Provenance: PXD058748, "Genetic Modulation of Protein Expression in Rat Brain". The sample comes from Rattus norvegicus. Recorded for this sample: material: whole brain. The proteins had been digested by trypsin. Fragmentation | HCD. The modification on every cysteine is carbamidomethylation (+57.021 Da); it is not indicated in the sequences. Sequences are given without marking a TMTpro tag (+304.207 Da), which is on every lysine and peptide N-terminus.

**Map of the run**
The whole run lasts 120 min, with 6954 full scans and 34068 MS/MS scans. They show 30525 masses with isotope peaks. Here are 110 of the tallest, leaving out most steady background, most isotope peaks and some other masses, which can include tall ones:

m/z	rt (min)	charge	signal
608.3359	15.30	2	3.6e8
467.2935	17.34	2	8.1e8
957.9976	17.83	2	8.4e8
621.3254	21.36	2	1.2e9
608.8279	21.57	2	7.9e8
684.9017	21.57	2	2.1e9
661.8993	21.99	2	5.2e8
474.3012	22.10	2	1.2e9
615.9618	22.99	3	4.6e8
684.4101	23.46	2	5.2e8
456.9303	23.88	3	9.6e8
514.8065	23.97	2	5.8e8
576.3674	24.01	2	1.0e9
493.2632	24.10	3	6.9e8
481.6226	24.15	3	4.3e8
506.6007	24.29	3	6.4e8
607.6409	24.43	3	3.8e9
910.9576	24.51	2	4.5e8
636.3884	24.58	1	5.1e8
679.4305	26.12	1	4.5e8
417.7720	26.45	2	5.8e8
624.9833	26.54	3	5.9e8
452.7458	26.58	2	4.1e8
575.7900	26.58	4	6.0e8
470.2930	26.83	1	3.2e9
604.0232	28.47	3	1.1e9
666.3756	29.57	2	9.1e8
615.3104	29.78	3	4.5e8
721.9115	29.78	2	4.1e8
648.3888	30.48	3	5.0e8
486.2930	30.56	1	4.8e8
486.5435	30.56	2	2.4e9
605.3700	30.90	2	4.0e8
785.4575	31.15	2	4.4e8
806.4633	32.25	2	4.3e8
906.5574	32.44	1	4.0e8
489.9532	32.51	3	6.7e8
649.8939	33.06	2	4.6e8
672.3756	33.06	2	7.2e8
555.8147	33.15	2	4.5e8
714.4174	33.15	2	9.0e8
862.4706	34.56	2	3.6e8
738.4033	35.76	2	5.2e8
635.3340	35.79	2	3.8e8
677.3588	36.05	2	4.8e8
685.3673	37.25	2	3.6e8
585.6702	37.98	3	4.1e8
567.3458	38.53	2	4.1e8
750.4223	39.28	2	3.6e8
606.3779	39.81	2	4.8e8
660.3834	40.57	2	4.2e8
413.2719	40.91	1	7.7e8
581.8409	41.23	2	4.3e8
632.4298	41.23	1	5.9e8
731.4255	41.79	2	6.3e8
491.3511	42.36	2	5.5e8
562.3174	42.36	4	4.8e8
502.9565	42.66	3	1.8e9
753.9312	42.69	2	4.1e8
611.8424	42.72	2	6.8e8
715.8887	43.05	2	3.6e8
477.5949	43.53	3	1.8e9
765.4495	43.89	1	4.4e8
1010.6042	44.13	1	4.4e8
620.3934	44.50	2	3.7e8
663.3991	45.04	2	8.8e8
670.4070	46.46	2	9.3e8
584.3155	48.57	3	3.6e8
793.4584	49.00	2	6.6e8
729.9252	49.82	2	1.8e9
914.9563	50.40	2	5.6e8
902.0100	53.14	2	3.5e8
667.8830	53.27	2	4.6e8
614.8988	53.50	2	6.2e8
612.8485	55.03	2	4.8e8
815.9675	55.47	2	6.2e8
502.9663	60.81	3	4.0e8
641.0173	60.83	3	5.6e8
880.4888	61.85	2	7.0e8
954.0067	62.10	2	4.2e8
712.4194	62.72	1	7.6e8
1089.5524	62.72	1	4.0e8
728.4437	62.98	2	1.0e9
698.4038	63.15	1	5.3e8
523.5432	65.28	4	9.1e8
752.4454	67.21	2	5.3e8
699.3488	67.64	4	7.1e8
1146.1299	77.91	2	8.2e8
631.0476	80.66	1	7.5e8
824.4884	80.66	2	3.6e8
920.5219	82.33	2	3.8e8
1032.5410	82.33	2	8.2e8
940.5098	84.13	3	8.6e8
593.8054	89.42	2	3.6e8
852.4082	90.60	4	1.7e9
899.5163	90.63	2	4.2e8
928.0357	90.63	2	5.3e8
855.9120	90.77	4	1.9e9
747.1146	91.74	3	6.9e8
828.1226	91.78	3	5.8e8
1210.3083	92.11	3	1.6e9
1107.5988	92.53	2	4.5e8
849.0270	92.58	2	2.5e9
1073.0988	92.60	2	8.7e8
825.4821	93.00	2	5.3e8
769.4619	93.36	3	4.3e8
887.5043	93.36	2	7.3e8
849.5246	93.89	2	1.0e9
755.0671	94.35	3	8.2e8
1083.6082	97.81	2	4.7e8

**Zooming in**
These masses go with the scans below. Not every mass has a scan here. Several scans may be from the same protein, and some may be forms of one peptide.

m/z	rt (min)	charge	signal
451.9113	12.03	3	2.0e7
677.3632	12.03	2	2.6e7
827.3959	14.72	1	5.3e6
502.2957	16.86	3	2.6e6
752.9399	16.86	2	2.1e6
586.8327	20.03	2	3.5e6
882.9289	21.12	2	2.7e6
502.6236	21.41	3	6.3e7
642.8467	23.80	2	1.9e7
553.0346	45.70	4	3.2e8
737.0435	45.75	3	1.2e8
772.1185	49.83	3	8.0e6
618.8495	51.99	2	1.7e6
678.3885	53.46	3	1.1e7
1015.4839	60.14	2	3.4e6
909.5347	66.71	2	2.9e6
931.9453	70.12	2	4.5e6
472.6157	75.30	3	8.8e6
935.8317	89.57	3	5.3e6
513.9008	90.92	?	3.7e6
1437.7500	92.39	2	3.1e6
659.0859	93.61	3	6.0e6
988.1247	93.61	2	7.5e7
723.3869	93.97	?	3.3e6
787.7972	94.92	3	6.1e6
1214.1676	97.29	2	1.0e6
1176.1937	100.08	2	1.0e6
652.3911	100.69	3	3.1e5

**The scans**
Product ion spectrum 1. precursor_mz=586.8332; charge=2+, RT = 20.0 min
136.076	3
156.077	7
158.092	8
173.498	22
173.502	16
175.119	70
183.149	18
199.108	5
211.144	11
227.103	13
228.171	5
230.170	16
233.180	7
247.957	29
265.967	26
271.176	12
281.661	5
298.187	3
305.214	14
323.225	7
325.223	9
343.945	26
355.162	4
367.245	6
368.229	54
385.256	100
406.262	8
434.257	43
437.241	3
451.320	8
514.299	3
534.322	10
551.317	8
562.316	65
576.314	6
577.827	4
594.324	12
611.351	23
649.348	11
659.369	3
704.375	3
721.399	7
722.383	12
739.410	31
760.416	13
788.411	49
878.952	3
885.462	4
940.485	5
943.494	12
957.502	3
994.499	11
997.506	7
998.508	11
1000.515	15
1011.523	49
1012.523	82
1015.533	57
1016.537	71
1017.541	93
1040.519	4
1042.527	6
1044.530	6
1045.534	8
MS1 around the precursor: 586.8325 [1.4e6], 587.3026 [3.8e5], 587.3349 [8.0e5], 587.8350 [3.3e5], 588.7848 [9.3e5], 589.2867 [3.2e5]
Rank 1: EQPEPLR
Confidence in the match: very strong
From: Rho guanine nucleotide exchange factor 17 (Arhgef17, A0A0G2JXT9)
Fragment matches:
158.092: y1-17
175.119: y1
183.149: int PL-28
199.108: int PE-28
211.144: int PL
227.103: int PE
271.176: y2-17
305.214: cleaved tag
355.162: int QPE
367.245: y3-18
368.229: y3-17
385.256: y3
406.262: a1
434.257: b1
437.241: int PEPL
514.299: y4
534.322: a2
562.316: b2
577.827: precursor-18(2+)
594.324: y5-17
611.351: y5
659.369: b3
721.399: y6-18
722.383: y6-17
739.410: y6
760.416: a4
788.411: b4
885.462: b5

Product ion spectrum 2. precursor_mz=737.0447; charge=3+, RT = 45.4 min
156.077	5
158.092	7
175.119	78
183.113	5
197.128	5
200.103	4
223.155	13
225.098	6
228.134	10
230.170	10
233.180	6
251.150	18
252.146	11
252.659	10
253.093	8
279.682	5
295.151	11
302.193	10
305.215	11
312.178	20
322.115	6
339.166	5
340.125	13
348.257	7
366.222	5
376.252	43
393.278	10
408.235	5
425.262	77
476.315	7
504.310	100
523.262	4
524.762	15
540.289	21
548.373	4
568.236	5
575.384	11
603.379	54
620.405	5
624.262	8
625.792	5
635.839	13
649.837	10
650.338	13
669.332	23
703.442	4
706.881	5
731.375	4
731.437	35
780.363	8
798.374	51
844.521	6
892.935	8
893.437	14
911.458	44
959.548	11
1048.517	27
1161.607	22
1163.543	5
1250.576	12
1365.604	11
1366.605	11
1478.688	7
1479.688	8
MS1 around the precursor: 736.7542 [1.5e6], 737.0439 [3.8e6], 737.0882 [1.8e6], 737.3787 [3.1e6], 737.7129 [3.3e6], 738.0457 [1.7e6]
Rank 1: AQVQLDSDHLEEDIHR
Confidence in the match: very strong
From: Neurofilament medium polypeptide (Nefm, P12839)
Fragment matches:
158.092: y1-17
175.119: y1
223.155: int HL-28
225.098: int DH-28
228.134: int QV
251.150: int HL
253.093: int DH
295.151: y2-17
305.215: cleaved tag
312.178: y2
322.115: int SDH-18
340.125: int SDH
348.257: a1
376.252: b1
408.235: y3-17
425.262: y3
476.315: a2
504.310: b2
523.262: y4-17
524.762: y8(2+)
540.289: y4
575.384: a3
603.379: b3
625.792: y10(2+)
649.837: b9(2+)
650.338: b9(2+) M+1
669.332: y5
703.442: a4
731.375: precursor-17(3+)
731.437: b4
780.363: y6-18
798.374: y6
844.521: b5
892.935: b13(2+)
893.437: b13(2+) M+1
911.458: y7
959.548: b6
1048.517: y8
1161.607: b8
1163.543: y9
1250.576: y10
1365.604: y11
1366.605: y11 M+1
1478.688: y12
1479.688: y12 M+1

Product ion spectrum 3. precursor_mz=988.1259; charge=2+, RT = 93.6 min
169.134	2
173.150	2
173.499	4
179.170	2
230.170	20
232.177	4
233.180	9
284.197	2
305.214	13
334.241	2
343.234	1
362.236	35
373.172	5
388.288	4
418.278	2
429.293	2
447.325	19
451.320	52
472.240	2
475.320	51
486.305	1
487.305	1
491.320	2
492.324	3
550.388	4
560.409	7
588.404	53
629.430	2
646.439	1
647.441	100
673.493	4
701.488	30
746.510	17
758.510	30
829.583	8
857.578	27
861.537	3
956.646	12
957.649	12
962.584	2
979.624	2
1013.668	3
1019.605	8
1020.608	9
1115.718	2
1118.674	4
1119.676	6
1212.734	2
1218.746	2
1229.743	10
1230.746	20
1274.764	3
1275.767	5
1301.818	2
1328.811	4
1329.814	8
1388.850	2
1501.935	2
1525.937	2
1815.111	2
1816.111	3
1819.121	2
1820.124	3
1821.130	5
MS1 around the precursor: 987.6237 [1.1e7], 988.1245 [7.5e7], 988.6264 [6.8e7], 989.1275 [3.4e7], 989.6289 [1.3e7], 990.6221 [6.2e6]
Rank 1: GILLGVVGTDVPVK
Confidence in the match: very strong
From: Voltage-dependent calcium channel subunit alpha-2/delta-3 (Cacna2d3, Q8CFG5)
Fragment matches:
284.197: int LLG
305.214: cleaved tag
334.241: a1
362.236: b1
373.172: int VGTD
447.325: a2
451.320: y1
475.320: b2
550.388: y2
560.409: a3
588.404: b3
629.430: y3-18
647.441: y3
673.493: a4
701.488: b4
746.510: y4
758.510: b5
829.583: a6
857.578: b6
861.537: y5
956.646: b7
957.649: b7 M+1
962.584: y6
1013.668: b8
1019.605: y7
1020.608: y7 M+1
1118.674: y8
1119.676: y8 M+1
1229.743: b10
1274.764: y10
1328.811: b11

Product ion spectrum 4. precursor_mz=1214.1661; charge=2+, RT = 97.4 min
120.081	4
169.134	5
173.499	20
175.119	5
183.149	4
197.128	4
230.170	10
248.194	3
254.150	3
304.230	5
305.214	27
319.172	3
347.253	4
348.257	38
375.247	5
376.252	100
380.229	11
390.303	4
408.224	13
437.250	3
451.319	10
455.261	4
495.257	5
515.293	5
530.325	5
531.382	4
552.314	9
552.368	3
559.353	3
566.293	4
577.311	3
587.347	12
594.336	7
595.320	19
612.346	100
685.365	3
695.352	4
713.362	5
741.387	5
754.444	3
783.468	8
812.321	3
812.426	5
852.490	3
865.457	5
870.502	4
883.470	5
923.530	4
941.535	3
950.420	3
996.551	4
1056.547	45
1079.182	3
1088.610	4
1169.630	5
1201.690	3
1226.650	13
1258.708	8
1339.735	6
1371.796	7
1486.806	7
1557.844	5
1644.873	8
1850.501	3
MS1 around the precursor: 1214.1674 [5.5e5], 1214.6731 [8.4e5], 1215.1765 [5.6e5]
Rank 1: APGGPVSAFLGIPFAEPPVGSR
Confidence in the match: very strong
From: Acetylcholinesterase (Ache, P37136)
Fragment matches:
120.081: Imm-F
169.134: int PV-28
175.119: y1
197.128: int PV
254.150: int GPV
305.214: cleaved tag
319.172: y3
348.257: a1
376.252: b1
408.224: int PGGPV
495.257: int PGGPVS
515.293: y5
530.325: b3
559.353: a4
587.347: b4
594.336: y6-18
595.320: y6-17
612.346: y6
741.387: y7
783.468: b6
812.426: y8
852.490: b7-18
870.502: b7
923.530: b8-18
941.535: b8
1056.547: y10
1088.610: b9
1169.630: y11
1201.690: b10
1226.650: y12
1258.708: b11
1339.735: y13
1371.796: b12
1486.806: y14
1557.844: y15
1644.873: y16

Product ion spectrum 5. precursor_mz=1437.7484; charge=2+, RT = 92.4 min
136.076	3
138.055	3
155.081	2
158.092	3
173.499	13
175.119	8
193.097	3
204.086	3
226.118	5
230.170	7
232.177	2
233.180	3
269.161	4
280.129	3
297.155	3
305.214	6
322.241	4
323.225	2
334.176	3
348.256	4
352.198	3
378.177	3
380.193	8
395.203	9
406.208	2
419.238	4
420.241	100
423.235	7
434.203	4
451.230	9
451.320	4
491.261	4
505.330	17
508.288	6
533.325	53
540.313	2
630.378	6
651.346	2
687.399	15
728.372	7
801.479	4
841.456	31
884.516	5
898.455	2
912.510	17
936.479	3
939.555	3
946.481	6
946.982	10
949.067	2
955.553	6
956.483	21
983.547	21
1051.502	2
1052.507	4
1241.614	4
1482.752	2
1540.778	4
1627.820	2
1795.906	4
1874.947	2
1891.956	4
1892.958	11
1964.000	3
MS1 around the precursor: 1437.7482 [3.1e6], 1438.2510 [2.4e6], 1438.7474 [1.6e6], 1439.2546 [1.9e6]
Rank 1: DLPGPQAPPASGLQGLDDIGYIGYR
Confidence in the match: very strong
From: Rho GTPase activating protein 23 (Arhgap23, F1M2D4)
Fragment matches:
136.076: Imm-Y
155.081: int PG
158.092: y1-17
175.119: y1
226.118: int PQ
297.155: int PQA
305.214: cleaved tag
334.176: int IGY
378.177: y3-17
380.193: int PGPQ
395.203: y3
420.241: b1
451.230: int PGPQA
491.261: y4-17
505.330: a2
508.288: y4
533.325: b2
630.378: b3
687.399: b4
728.372: y6
841.456: y7
884.516: a6
912.510: b6
946.481: y18(2+)
946.982: y18(2+) M+1
955.553: a7
956.483: y8
983.547: b7
1241.614: y11
1482.752: y13
1891.956: y18

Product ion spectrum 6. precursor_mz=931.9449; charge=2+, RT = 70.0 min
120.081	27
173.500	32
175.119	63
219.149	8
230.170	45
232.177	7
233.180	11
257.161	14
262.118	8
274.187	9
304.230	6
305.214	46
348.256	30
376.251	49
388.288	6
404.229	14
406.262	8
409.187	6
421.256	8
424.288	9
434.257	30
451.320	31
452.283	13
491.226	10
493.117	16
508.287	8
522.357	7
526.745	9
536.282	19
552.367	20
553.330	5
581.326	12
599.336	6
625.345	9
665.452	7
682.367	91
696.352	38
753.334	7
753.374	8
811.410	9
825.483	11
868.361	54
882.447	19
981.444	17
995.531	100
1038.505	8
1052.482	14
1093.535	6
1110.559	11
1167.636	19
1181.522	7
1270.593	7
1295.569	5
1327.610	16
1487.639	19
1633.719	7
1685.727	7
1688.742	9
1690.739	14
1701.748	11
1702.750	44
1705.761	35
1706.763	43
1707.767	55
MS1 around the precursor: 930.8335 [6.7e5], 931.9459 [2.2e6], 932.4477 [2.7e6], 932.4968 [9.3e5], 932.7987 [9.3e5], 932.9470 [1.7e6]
Rank 1: ACGCDLAEGGFFVR
Confidence in the match: very strong
From: Actin-binding LIM protein 2 (Ablim2, Q6KC51)
Fragment matches:
120.081: Imm-F
175.119: y1
257.161: y2-17
262.118: int GGF
274.187: y2
305.214: cleaved tag
348.256: a1
376.251: b1
404.229: y3-17
409.187: int GGFF
421.256: y3
493.117: int CGCD
508.287: a2
536.282: b2
625.345: y5
682.367: y6
753.334: b4
811.410: y7
868.361: b5
882.447: y8
981.444: b6
995.531: y9
1052.482: b7
1093.535: y10-17
1110.559: y10
1181.522: b8
1270.593: y11
1295.569: b10
1327.610: y12
1487.639: y13

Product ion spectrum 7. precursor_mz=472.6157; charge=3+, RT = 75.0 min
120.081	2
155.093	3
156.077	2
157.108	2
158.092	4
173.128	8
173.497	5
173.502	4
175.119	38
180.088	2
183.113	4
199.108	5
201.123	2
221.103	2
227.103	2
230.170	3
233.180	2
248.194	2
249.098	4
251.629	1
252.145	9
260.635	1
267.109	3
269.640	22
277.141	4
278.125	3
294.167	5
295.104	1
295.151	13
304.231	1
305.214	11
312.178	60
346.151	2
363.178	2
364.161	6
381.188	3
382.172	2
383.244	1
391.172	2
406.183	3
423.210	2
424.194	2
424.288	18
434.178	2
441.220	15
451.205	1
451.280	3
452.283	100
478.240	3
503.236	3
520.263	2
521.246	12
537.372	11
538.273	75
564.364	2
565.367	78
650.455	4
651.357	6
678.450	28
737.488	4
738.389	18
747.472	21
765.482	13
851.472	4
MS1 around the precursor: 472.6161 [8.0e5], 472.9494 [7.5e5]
Rank 1: FLLSLPEHR
Confidence in the match: very strong
From: 26S proteasome non-ATPase regulatory subunit 6 (Psmd6, Q6PCT9)
Fragment matches:
120.081: Imm-F
157.108: y1-18
158.092: y1-17
173.128: int LS-28
175.119: y1
183.113: int LS-18
199.108: int PE-28
201.123: int LS
227.103: int PE
249.098: int EH-18
260.635: y4-18(2+)
267.109: int EH
269.640: y4(2+)
294.167: y2-18
295.151: y2-17
305.214: cleaved tag
312.178: y2
346.151: int PEH-18
364.161: int PEH
423.210: y3-18
424.194: y3-17
424.288: a1
441.220: y3
452.283: b1
520.263: y4-18
521.246: y4-17
537.372: a2
538.273: y4
565.367: b2
650.455: a3
651.357: y5
678.450: b3
737.488: a4
738.389: y6
747.472: b4-18
765.482: b4
851.472: y7

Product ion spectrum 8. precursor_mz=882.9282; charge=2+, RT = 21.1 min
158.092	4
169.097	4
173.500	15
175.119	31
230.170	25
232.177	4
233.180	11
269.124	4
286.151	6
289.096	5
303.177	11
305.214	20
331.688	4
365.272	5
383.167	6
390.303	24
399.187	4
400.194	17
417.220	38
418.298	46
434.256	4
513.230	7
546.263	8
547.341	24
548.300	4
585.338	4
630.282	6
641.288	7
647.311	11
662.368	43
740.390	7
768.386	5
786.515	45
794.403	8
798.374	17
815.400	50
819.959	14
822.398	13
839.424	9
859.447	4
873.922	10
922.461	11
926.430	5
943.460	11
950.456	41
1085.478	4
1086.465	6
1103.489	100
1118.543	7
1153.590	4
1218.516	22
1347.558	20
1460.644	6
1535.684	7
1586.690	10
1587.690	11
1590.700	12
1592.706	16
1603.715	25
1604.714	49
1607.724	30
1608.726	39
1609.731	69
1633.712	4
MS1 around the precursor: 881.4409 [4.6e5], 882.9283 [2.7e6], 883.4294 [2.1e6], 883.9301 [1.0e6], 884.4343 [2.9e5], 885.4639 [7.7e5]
Rank 1: LEDCQPATENQR
Confidence in the match: very strong
From: Rho GTPase activating protein 23 (Arhgap23, F1M2D4)
Fragment matches:
158.092: y1-17
169.097: int PA
175.119: y1
286.151: y2-17
289.096: int CQ
303.177: y2
305.214: cleaved tag
390.303: a1
399.187: int PATE
400.194: y3-17
417.220: y3
418.298: b1
513.230: int PATEN
546.263: y4
547.341: b2
630.282: y5-17
641.288: int PATENQ
647.311: y5
662.368: b3
794.403: a4
798.374: y7-17
815.400: y7
822.398: b4
873.922: precursor-18(2+)
922.461: a5
926.430: y8-17
943.460: y8
950.456: b5
1085.478: y9-18
1086.465: y9-17
1103.489: y9
1118.543: b7
1218.516: y10
1347.558: y11

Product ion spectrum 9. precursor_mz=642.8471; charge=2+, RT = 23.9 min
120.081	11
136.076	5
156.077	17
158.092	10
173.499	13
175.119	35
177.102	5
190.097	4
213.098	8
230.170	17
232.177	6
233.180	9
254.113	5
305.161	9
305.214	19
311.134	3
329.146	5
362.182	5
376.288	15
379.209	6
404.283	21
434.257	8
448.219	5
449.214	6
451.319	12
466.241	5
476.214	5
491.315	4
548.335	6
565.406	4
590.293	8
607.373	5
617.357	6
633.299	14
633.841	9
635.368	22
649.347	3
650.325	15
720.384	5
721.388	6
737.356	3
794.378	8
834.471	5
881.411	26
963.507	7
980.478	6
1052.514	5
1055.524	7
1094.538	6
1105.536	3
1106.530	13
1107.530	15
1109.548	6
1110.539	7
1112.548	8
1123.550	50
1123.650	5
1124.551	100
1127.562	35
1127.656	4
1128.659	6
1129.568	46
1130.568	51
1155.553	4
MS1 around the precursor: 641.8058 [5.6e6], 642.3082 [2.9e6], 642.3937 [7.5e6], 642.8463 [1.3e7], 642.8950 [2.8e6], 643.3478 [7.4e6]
Rank 1: VSGSPSSGFR
Confidence in the match: very strong
From: Neurofilament medium polypeptide (Nefm, P12839)
Fragment matches:
120.081: Imm-F
158.092: y1-17
175.119: y1
305.161: y2-17
305.214: cleaved tag
329.146: int SGSP
362.182: y3-17
376.288: a1
379.209: y3
404.283: b1
449.214: y4-17
466.241: y4
476.214: int PSSGF
491.315: b2
548.335: b3
607.373: a4
617.357: b4-18
633.299: y6-17
633.841: precursor-18(2+)
635.368: b4
650.325: y6
737.356: y7
794.378: y8
881.411: y9
963.507: b8

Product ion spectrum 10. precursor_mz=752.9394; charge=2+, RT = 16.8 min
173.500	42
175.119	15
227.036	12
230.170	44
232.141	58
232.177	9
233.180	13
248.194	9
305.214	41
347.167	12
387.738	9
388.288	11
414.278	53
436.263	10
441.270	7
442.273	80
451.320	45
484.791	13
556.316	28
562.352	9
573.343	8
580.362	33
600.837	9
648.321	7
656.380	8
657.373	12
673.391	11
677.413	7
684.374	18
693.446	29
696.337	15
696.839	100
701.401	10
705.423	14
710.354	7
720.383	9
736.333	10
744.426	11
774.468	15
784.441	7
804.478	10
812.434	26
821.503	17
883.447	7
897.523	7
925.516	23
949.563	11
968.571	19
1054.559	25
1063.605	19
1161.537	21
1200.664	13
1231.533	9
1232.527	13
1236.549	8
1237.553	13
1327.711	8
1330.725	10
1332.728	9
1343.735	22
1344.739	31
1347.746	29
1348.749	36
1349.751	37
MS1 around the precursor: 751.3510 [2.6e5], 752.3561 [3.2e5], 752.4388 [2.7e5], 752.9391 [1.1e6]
Rank 1: HNQQLEK
Confidence in the match: very strong
From: ERC protein 2 (Erc2, Q8K3M6)
Fragment matches:
305.214: cleaved tag
414.278: a1
442.273: b1
451.320: y1
556.316: b2
562.352: y2-18
580.362: y2
656.380: a3
684.374: b3
693.446: y3
744.426: precursor-17(2+)
784.441: a4
804.478: y4-17
812.434: b4
821.503: y4
897.523: a5
925.516: b5
949.563: y5
1054.559: b6
1063.605: y6

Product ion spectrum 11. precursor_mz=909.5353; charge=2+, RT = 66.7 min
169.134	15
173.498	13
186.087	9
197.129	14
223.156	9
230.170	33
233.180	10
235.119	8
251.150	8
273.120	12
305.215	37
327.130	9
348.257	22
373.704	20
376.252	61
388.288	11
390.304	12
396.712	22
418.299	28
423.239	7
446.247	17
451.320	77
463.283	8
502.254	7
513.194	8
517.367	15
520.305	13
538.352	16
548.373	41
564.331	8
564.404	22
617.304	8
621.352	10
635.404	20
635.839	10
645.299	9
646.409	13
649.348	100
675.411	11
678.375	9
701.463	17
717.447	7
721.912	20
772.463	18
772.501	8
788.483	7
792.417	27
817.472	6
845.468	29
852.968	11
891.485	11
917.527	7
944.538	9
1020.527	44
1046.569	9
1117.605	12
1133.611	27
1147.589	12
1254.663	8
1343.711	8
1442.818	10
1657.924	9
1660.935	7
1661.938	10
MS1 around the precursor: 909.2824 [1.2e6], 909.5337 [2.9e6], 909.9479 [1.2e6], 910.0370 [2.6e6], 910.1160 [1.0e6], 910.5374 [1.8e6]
Rank 1: LVEAAEEAHLK
Confidence in the match: very strong
From: Voltage-dependent calcium channel subunit alpha-2/delta-3 (Cacna2d3, Q8CFG5)
Fragment matches:
305.215: cleaved tag
390.304: a1
418.299: b1
451.320: y1
517.367: b2
564.404: y2
646.409: b3
701.463: y3
717.447: b4
772.501: y4
788.483: b5
917.527: b6
1046.569: b7
1117.605: b8
1254.663: b9

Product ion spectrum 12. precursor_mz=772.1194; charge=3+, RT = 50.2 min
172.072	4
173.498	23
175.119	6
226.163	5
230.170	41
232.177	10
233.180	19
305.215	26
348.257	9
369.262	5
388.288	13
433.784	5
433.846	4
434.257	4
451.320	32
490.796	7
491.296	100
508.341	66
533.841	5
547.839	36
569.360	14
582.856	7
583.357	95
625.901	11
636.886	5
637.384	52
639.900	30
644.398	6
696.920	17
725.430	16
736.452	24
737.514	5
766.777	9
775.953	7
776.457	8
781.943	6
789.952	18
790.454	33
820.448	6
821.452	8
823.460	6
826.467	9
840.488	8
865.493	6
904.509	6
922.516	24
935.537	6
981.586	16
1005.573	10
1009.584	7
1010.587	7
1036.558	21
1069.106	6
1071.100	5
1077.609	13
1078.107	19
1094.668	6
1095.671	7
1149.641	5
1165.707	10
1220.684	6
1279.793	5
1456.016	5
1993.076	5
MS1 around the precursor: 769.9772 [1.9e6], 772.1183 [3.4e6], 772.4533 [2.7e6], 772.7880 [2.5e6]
Rank 1: KEDIAINGEVEGK
Confidence in the match: very strong
From: Neurofilament medium polypeptide (Nefm, P12839)
Fragment matches:
172.072: int NG
226.163: y1(2+)
305.215: cleaved tag
369.262: b1(2+)
433.784: b2(2+)
451.320: y1
491.296: b3(2+)
508.341: y2
547.839: b4(2+)
583.357: b5(2+)
637.384: y3
639.900: b6(2+)
696.920: b7(2+)
725.430: b8(2+)
736.452: y4
737.514: b1
789.952: b9(2+)
790.454: b9(2+) M+1
865.493: y5
904.509: y6-18
922.516: y6
981.586: b3
1036.558: y7
1094.668: b4
1095.671: b4 M+1
1149.641: y8
1165.707: b5
1220.684: y9

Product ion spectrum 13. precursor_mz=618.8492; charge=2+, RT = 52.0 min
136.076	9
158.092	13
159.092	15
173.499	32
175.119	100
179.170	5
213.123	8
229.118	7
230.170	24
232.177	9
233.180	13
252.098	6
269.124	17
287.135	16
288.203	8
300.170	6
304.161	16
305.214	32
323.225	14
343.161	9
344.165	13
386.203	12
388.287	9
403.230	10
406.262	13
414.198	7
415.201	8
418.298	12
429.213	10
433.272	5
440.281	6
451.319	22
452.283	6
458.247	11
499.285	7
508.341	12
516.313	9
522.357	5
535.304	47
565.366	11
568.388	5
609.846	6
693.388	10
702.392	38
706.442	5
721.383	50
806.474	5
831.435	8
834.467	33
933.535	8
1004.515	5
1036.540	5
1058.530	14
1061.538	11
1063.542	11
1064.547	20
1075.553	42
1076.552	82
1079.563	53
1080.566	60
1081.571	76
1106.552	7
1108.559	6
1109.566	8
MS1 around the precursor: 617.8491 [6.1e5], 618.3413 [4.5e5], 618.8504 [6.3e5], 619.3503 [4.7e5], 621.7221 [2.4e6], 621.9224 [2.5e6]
Rank 1: TEWLVER
Confidence in the match: very strong
From: Mitochondrial intermediate peptidase (Mipep, Q01992)
Fragment matches:
158.092: y1-17
159.092: Imm-W
175.119: y1
287.135: y2-17
304.161: y2
305.214: cleaved tag
386.203: y3-17
403.230: y3
406.262: b1
429.213: int EWL
499.285: y4-17
516.313: y4
535.304: b2
609.846: precursor-18(2+)
693.388: a3
702.392: y5
721.383: b3
806.474: a4
831.435: y6
834.467: b4
933.535: b5

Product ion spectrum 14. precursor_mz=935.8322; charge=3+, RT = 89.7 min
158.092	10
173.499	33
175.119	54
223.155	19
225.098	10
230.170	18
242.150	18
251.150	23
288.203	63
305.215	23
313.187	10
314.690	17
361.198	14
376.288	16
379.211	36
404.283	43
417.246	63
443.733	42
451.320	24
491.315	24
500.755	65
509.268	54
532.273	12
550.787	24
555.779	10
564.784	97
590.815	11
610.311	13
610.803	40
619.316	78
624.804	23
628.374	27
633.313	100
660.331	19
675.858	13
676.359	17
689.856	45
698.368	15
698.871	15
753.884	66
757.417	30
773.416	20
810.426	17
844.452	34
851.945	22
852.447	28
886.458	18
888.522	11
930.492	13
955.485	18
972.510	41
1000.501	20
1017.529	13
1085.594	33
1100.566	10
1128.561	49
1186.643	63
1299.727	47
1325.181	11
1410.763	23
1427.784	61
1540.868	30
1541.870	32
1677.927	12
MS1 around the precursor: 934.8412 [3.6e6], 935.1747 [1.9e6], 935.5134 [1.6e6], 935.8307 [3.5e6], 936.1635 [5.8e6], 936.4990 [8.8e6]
Rank 1: VSHEENQHLQLTIQALQDELR
Confidence in the match: very strong
From: ERC protein 2 (Erc2, Q8K3M6)
Fragment matches:
158.092: y1-17
175.119: y1
223.155: int HL-28
225.098: int SH
242.150: int LQ
251.150: int HL
288.203: y2
305.215: cleaved tag
313.187: int IQA
314.690: b3(2+)
376.288: a1
379.211: b4(2+)
404.283: b1
417.246: y3
443.733: b5(2+)
491.315: b2
500.755: b6(2+)
532.273: y4
555.779: b7-18(2+)
564.784: b7(2+)
624.804: b8-17(2+)
628.374: b3
633.313: b8(2+)
660.331: y5
689.856: b9(2+)
753.884: b10(2+)
757.417: b4
773.416: y6
810.426: b11(2+)
844.452: y7
851.945: b12-18(2+)
852.447: b12-18(2+) M+1
886.458: b5
955.485: y8-17
972.510: y8
1000.501: b6
1085.594: y9
1100.566: a7
1128.561: b7
1186.643: y10
1299.727: y11
1410.763: y12-17
1427.784: y12
1540.868: y13
1541.870: y13 M+1
1677.927: y14

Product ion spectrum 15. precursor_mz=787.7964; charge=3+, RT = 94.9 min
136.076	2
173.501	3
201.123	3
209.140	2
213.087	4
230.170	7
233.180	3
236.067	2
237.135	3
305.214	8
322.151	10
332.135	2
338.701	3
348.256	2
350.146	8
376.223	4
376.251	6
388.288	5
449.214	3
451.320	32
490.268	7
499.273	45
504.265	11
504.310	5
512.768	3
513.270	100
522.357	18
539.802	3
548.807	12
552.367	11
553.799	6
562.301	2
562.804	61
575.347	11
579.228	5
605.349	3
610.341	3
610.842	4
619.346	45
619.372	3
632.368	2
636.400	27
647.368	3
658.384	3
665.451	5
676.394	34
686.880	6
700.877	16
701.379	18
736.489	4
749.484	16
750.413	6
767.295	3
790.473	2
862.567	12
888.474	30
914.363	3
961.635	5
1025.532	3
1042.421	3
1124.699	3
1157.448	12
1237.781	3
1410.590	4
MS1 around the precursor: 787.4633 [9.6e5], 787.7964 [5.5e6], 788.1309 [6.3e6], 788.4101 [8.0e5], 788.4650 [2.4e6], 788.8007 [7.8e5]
Rank 1: AQATPDHVLYVLLNAK
Confidence in the match: very strong
From: Disco-interacting protein 2 homolog B (Dip2b, A0ABK0M0J6)
Fragment matches:
136.076: Imm-Y
209.140: int HV-28
213.087: int PD
237.135: int HV
305.214: cleaved tag
348.256: a1
350.146: int PDH
376.223: int VLY
376.251: b1
449.214: int PDHV
451.320: y1
504.265: b7-18(2+)
504.310: b2
513.270: b7(2+)
522.357: y2
553.799: b8-18(2+)
562.301: int PDHVL
562.804: b8(2+)
575.347: b3
610.341: b9-18(2+)
610.842: b9-18(2+) M+1
619.346: b9(2+)
619.372: y3-17
636.400: y3
658.384: b4-18
676.394: b4
700.877: b10(2+)
701.379: b10(2+) M+1
749.484: y4
750.413: b11(2+)
862.567: y5
888.474: b6
961.635: y6
1025.532: b7
1124.699: y7
1237.781: y8

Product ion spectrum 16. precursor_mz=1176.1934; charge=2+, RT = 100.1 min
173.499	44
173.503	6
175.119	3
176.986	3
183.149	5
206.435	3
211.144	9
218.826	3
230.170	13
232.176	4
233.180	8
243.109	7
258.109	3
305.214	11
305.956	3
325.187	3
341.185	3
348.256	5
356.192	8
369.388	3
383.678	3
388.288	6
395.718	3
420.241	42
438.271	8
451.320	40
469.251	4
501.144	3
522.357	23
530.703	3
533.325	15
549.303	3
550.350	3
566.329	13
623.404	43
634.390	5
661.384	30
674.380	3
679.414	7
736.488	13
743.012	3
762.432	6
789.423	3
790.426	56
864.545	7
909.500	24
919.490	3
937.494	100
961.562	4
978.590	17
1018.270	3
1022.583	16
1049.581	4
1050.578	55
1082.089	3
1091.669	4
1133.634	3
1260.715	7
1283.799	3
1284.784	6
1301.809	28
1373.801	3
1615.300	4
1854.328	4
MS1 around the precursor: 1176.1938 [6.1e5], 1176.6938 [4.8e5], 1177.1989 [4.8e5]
Rank 1: DLQEFIPLINQITAK
Confidence in the match: very strong
From: Exportin-T (Xpot, A0A8I5ZT11)
Fragment matches:
183.149: int IP-28
211.144: int IP
243.109: int NQ
258.109: int QE
305.214: cleaved tag
356.192: int INQ
420.241: b1
438.271: int PLIN
451.320: y1
522.357: y2
533.325: b2
566.329: int PLINQ
623.404: y3
661.384: b3
679.414: int PLINQI
736.488: y4
762.432: a4
790.426: b4
864.545: y5
909.500: a5
919.490: b5-18
937.494: b5
961.562: y6-17
978.590: y6
1022.583: a6
1050.578: b6
1091.669: y7
1260.715: b8
1283.799: y9-18
1284.784: y9-17
1301.809: y9
1373.801: b9

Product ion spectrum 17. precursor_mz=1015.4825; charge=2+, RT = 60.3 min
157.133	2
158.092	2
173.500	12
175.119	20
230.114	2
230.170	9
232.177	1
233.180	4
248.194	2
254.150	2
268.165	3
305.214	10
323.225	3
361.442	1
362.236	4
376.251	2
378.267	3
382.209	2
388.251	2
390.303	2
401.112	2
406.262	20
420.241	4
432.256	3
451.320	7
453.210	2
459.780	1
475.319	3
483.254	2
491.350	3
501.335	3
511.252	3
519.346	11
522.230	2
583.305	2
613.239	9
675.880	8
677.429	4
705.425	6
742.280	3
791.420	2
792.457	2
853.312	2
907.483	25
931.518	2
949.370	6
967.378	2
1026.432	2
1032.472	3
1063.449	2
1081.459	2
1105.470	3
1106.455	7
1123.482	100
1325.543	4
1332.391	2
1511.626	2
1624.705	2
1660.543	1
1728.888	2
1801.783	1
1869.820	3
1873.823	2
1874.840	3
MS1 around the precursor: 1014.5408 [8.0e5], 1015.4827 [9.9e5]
Rank 1: TLWSDPGVQECYDR
Confidence in the match: very strong
From: Guanine nucleotide-binding protein subunit alpha-11 (Gna11, Q9JID2)
Fragment matches:
158.092: y1-17
175.119: y1
254.150: int PGV
305.214: cleaved tag
378.267: a1
382.209: int PGVQ
406.262: b1
453.210: y3
491.350: a2
501.335: b2-18
511.252: int PGVQE
519.346: b2
613.239: y4
677.429: a3
705.425: b3
742.280: y5
792.457: b4
853.312: y6-17
907.483: b5
1026.432: y8
1105.470: y9-18
1106.455: y9-17
1123.482: y9
1325.543: y11
1511.626: y12
1624.705: y13

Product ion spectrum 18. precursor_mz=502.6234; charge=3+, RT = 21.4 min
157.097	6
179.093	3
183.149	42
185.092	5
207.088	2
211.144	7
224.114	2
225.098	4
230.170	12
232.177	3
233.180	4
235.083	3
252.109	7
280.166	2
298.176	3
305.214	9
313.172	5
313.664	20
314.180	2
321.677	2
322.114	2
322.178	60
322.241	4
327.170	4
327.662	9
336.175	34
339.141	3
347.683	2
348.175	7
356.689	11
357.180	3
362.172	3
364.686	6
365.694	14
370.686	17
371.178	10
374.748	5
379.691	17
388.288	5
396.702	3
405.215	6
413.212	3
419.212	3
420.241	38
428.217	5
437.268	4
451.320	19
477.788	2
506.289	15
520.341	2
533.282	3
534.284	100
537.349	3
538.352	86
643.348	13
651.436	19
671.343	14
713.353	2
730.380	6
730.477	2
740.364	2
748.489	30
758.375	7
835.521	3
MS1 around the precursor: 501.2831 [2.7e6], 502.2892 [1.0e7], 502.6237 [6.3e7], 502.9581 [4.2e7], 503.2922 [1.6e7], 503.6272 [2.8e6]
Rank 1: HDGGSPSIK
Confidence in the match: weak
Competing matches: HDGGSPISK [very weak]
Two adjacent residues could be the other way round.
From: Mediator of RNA polymerase II transcription subunit 1 (Med1, D3ZRN2), if the peptide is right
Fragment matches, assuming the first:
280.166: int PSI-18
298.176: int PSI
305.214: cleaved tag
327.170: b4-18(2+)
336.175: b4(2+)
370.686: b5-18(2+)
374.748: y4(2+)
379.691: b5(2+)
419.212: b6-18(2+)
428.217: b6(2+)
451.320: y1
643.348: a4
651.436: y3
671.343: b4
730.380: a5
730.477: y4-18
740.364: b5-18
748.489: y4
758.375: b5
835.521: y5

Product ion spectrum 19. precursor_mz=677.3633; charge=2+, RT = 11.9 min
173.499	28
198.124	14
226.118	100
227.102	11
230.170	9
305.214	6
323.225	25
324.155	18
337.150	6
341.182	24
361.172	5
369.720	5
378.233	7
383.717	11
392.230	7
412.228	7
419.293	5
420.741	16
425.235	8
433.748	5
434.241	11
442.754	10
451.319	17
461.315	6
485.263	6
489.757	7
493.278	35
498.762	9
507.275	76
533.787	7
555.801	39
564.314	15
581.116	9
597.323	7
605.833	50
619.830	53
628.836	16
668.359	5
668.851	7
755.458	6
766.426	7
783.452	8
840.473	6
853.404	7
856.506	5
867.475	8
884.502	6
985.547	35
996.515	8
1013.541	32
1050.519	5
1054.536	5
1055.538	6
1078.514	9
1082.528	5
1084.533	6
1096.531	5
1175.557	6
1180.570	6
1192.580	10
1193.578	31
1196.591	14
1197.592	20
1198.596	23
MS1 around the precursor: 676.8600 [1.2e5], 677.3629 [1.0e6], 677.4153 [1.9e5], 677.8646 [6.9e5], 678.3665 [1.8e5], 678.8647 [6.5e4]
Rank 1: RQGHTEPQP
Confidence in the match: strong
From: Cytosolic acyl coenzyme A thioester hydrolase (Acot7, Q64559)
Fragment matches:
226.118: y2-18
227.102: y2-17
305.214: cleaved tag
324.155: y3-17
341.182: y3
383.717: b4-17(2+)
392.230: b4(2+)
433.748: b5-18(2+)
434.241: b5-17(2+)
442.754: b5(2+)
461.315: b1
498.762: b6-17(2+)
507.275: b6(2+)
555.801: b7(2+)
619.830: b8(2+)
668.359: precursor-18(2+)
668.851: precursor-17(2+)
755.458: a4
766.426: b4-17
783.452: b4
856.506: a5
867.475: b5-17
884.502: b5
985.547: a6
996.515: b6-17
1013.541: b6

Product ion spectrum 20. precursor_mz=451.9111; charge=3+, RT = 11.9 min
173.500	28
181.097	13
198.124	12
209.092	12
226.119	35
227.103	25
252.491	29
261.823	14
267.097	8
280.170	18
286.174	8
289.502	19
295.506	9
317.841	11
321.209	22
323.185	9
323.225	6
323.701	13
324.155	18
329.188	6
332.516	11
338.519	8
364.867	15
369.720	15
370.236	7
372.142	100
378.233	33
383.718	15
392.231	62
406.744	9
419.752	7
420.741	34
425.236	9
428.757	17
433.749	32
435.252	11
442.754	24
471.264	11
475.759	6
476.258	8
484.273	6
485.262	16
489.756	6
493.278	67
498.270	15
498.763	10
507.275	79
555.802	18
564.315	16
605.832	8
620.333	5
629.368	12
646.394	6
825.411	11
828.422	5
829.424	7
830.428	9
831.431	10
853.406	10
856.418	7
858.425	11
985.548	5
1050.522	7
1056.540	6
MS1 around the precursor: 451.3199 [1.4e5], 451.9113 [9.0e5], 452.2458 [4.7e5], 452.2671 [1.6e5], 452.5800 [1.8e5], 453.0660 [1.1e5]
The same neutral mass as scan 19, at another charge and at about the same time. Shared peaks include scan 19's b4(2+), b5(2+), b6(2+) and b7(2+).
Rank 1: RQGHTEPQP
Confidence in the match: strong
From: Cytosolic acyl coenzyme A thioester hydrolase (Acot7, Q64559)
Fragment matches:
226.119: y2-18
227.103: y2-17
323.701: b3(2+)
324.155: y3-17
383.718: b4-17(2+)
392.231: b4(2+)
433.749: b5-18(2+)
442.754: b5(2+)
498.270: b6-18(2+)
498.763: b6-17(2+)
507.275: b6(2+)
555.802: b7(2+)
629.368: b3-17
646.394: b3

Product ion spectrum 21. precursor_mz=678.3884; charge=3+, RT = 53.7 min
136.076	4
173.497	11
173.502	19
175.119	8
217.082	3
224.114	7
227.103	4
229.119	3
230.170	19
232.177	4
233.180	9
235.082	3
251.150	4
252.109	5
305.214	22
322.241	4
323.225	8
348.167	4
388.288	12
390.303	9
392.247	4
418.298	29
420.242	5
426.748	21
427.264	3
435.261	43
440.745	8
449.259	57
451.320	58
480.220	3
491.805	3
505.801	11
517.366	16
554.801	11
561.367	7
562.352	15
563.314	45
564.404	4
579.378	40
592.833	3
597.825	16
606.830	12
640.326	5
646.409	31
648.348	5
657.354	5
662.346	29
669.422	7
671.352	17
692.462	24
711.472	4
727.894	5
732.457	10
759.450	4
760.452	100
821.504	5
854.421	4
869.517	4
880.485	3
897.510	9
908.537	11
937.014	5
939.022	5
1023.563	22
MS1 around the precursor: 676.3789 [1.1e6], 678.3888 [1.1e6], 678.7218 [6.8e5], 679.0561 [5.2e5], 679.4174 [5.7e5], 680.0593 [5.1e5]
Rank 1: LVENHLDSEIQK
Confidence in the match: very strong
From: Thioredoxin domain-containing protein 9 (Txndc9, Q8K581)
Fragment matches:
217.082: int SE
224.114: int NH-28
229.119: int VE
251.150: int HL
252.109: int NH
305.214: cleaved tag
390.303: a1
418.298: b1
440.745: b5-17(2+)
449.259: b5(2+)
451.320: y1
480.220: int VENH
505.801: b6(2+)
517.366: b2
554.801: b7-17(2+)
561.367: y2-18
562.352: y2-17
563.314: b7(2+)
579.378: y2
597.825: b8-18(2+)
606.830: b8(2+)
646.409: b3
662.346: b9-18(2+)
671.352: b9(2+)
692.462: y3
727.894: b10(2+)
732.457: a4
760.452: b4
821.504: y4
869.517: a5
880.485: b5-17
897.510: b5
908.537: y5
1023.563: y6

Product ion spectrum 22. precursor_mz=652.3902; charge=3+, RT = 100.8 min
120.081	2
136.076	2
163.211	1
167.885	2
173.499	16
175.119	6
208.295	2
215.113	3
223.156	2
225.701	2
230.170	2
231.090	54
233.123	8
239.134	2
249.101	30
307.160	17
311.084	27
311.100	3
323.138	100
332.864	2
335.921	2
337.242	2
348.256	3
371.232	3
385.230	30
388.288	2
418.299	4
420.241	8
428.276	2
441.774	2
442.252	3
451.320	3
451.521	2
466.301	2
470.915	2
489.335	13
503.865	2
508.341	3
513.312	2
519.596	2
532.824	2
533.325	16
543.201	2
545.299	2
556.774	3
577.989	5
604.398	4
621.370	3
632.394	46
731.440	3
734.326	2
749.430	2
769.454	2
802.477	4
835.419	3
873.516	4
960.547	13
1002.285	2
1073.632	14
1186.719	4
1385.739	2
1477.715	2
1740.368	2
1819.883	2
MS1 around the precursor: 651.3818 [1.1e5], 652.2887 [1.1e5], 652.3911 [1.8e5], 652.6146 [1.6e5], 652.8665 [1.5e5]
Rank 1: DIVHILSAATQTLLR
Confidence in the match: very strong
From: DOP1 leucine zipper like protein B (Dop1b, A0ABK0LFK5)
Fragment matches:
175.119: y1
385.230: b4(2+)
420.241: b1
441.774: b5(2+)
532.824: b7-18(2+)
533.325: b2
604.398: a3
632.394: b3
731.440: y6
769.454: b4
802.477: y7
873.516: y8
960.547: y9
1073.632: y10
1186.719: y11

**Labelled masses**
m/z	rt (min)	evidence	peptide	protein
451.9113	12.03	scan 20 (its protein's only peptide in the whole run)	RQGHTEPQP	Acot7 (rests on one peptide)
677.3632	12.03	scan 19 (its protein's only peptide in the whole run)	RQGHTEPQP	Acot7 (rests on one peptide)
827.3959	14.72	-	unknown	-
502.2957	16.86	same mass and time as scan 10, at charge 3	HNQQLEK	Erc2
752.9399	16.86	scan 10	HNQQLEK	Erc2
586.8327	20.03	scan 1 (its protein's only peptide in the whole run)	EQPEPLR	Arhgef17 (rests on one peptide)
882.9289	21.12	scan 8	LEDCQPATENQR	Arhgap23
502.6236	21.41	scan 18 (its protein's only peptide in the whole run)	HDGGSPSIK (uncertain)	Med1, if the peptide is right (rests on one peptide)
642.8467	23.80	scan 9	VSGSPSSGFR	Nefm
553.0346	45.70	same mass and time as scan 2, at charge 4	AQVQLDSDHLEEDIHR	Nefm
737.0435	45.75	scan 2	AQVQLDSDHLEEDIHR	Nefm
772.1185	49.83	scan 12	KEDIAINGEVEGK	Nefm
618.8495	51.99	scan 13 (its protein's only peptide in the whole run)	TEWLVER	Mipep (rests on one peptide)
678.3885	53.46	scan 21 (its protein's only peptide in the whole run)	LVENHLDSEIQK	Txndc9 (rests on one peptide)
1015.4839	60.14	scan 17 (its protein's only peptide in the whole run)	TLWSDPGVQECYDR	Gna11 (rests on one peptide)
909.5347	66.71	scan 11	LVEAAEEAHLK	Cacna2d3
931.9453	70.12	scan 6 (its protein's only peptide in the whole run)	ACGCDLAEGGFFVR	Ablim2 (rests on one peptide)
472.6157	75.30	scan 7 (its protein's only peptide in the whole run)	FLLSLPEHR	Psmd6 (rests on one peptide)
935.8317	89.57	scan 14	VSHEENQHLQLTIQALQDELR	Erc2
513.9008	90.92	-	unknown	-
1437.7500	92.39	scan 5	DLPGPQAPPASGLQGLDDIGYIGYR	Arhgap23
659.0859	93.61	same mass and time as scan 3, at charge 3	GILLGVVGTDVPVK	Cacna2d3
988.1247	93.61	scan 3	GILLGVVGTDVPVK	Cacna2d3
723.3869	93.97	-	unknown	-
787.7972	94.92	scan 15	AQATPDHVLYVLLNAK	Dip2b
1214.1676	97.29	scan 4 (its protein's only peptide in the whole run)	APGGPVSAFLGIPFAEPPVGSR	Ache (rests on one peptide)
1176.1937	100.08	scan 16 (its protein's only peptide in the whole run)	DLQEFIPLINQITAK	Xpot (rests on one peptide)
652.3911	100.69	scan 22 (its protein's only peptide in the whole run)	DIVHILSAATQTLLR	Dop1b (rests on one peptide)

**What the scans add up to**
- Scans 2, 9 and 12: 3 peptides of Neurofilament medium polypeptide (Nefm, P12839). These scans cover residues 28-37, 168-183 and 727-739 of its 846 residues.
- Scans 3 and 11: 2 peptides of Voltage-dependent calcium channel subunit alpha-2/delta-3 (Cacna2d3, Q8CFG5). These scans cover residues 109-119 and 488-501 of its 1085 residues.
- Scans 5 and 8: 2 peptides of Rho GTPase activating protein 23 (Arhgap23, F1M2D4). These scans cover residues 425-449 and 934-945 of its 1505 residues.
- Scans 10 and 14: 2 peptides of ERC protein 2 (Erc2, Q8K3M6). These scans cover residues 213-233 and 770-776 of its 957 residues.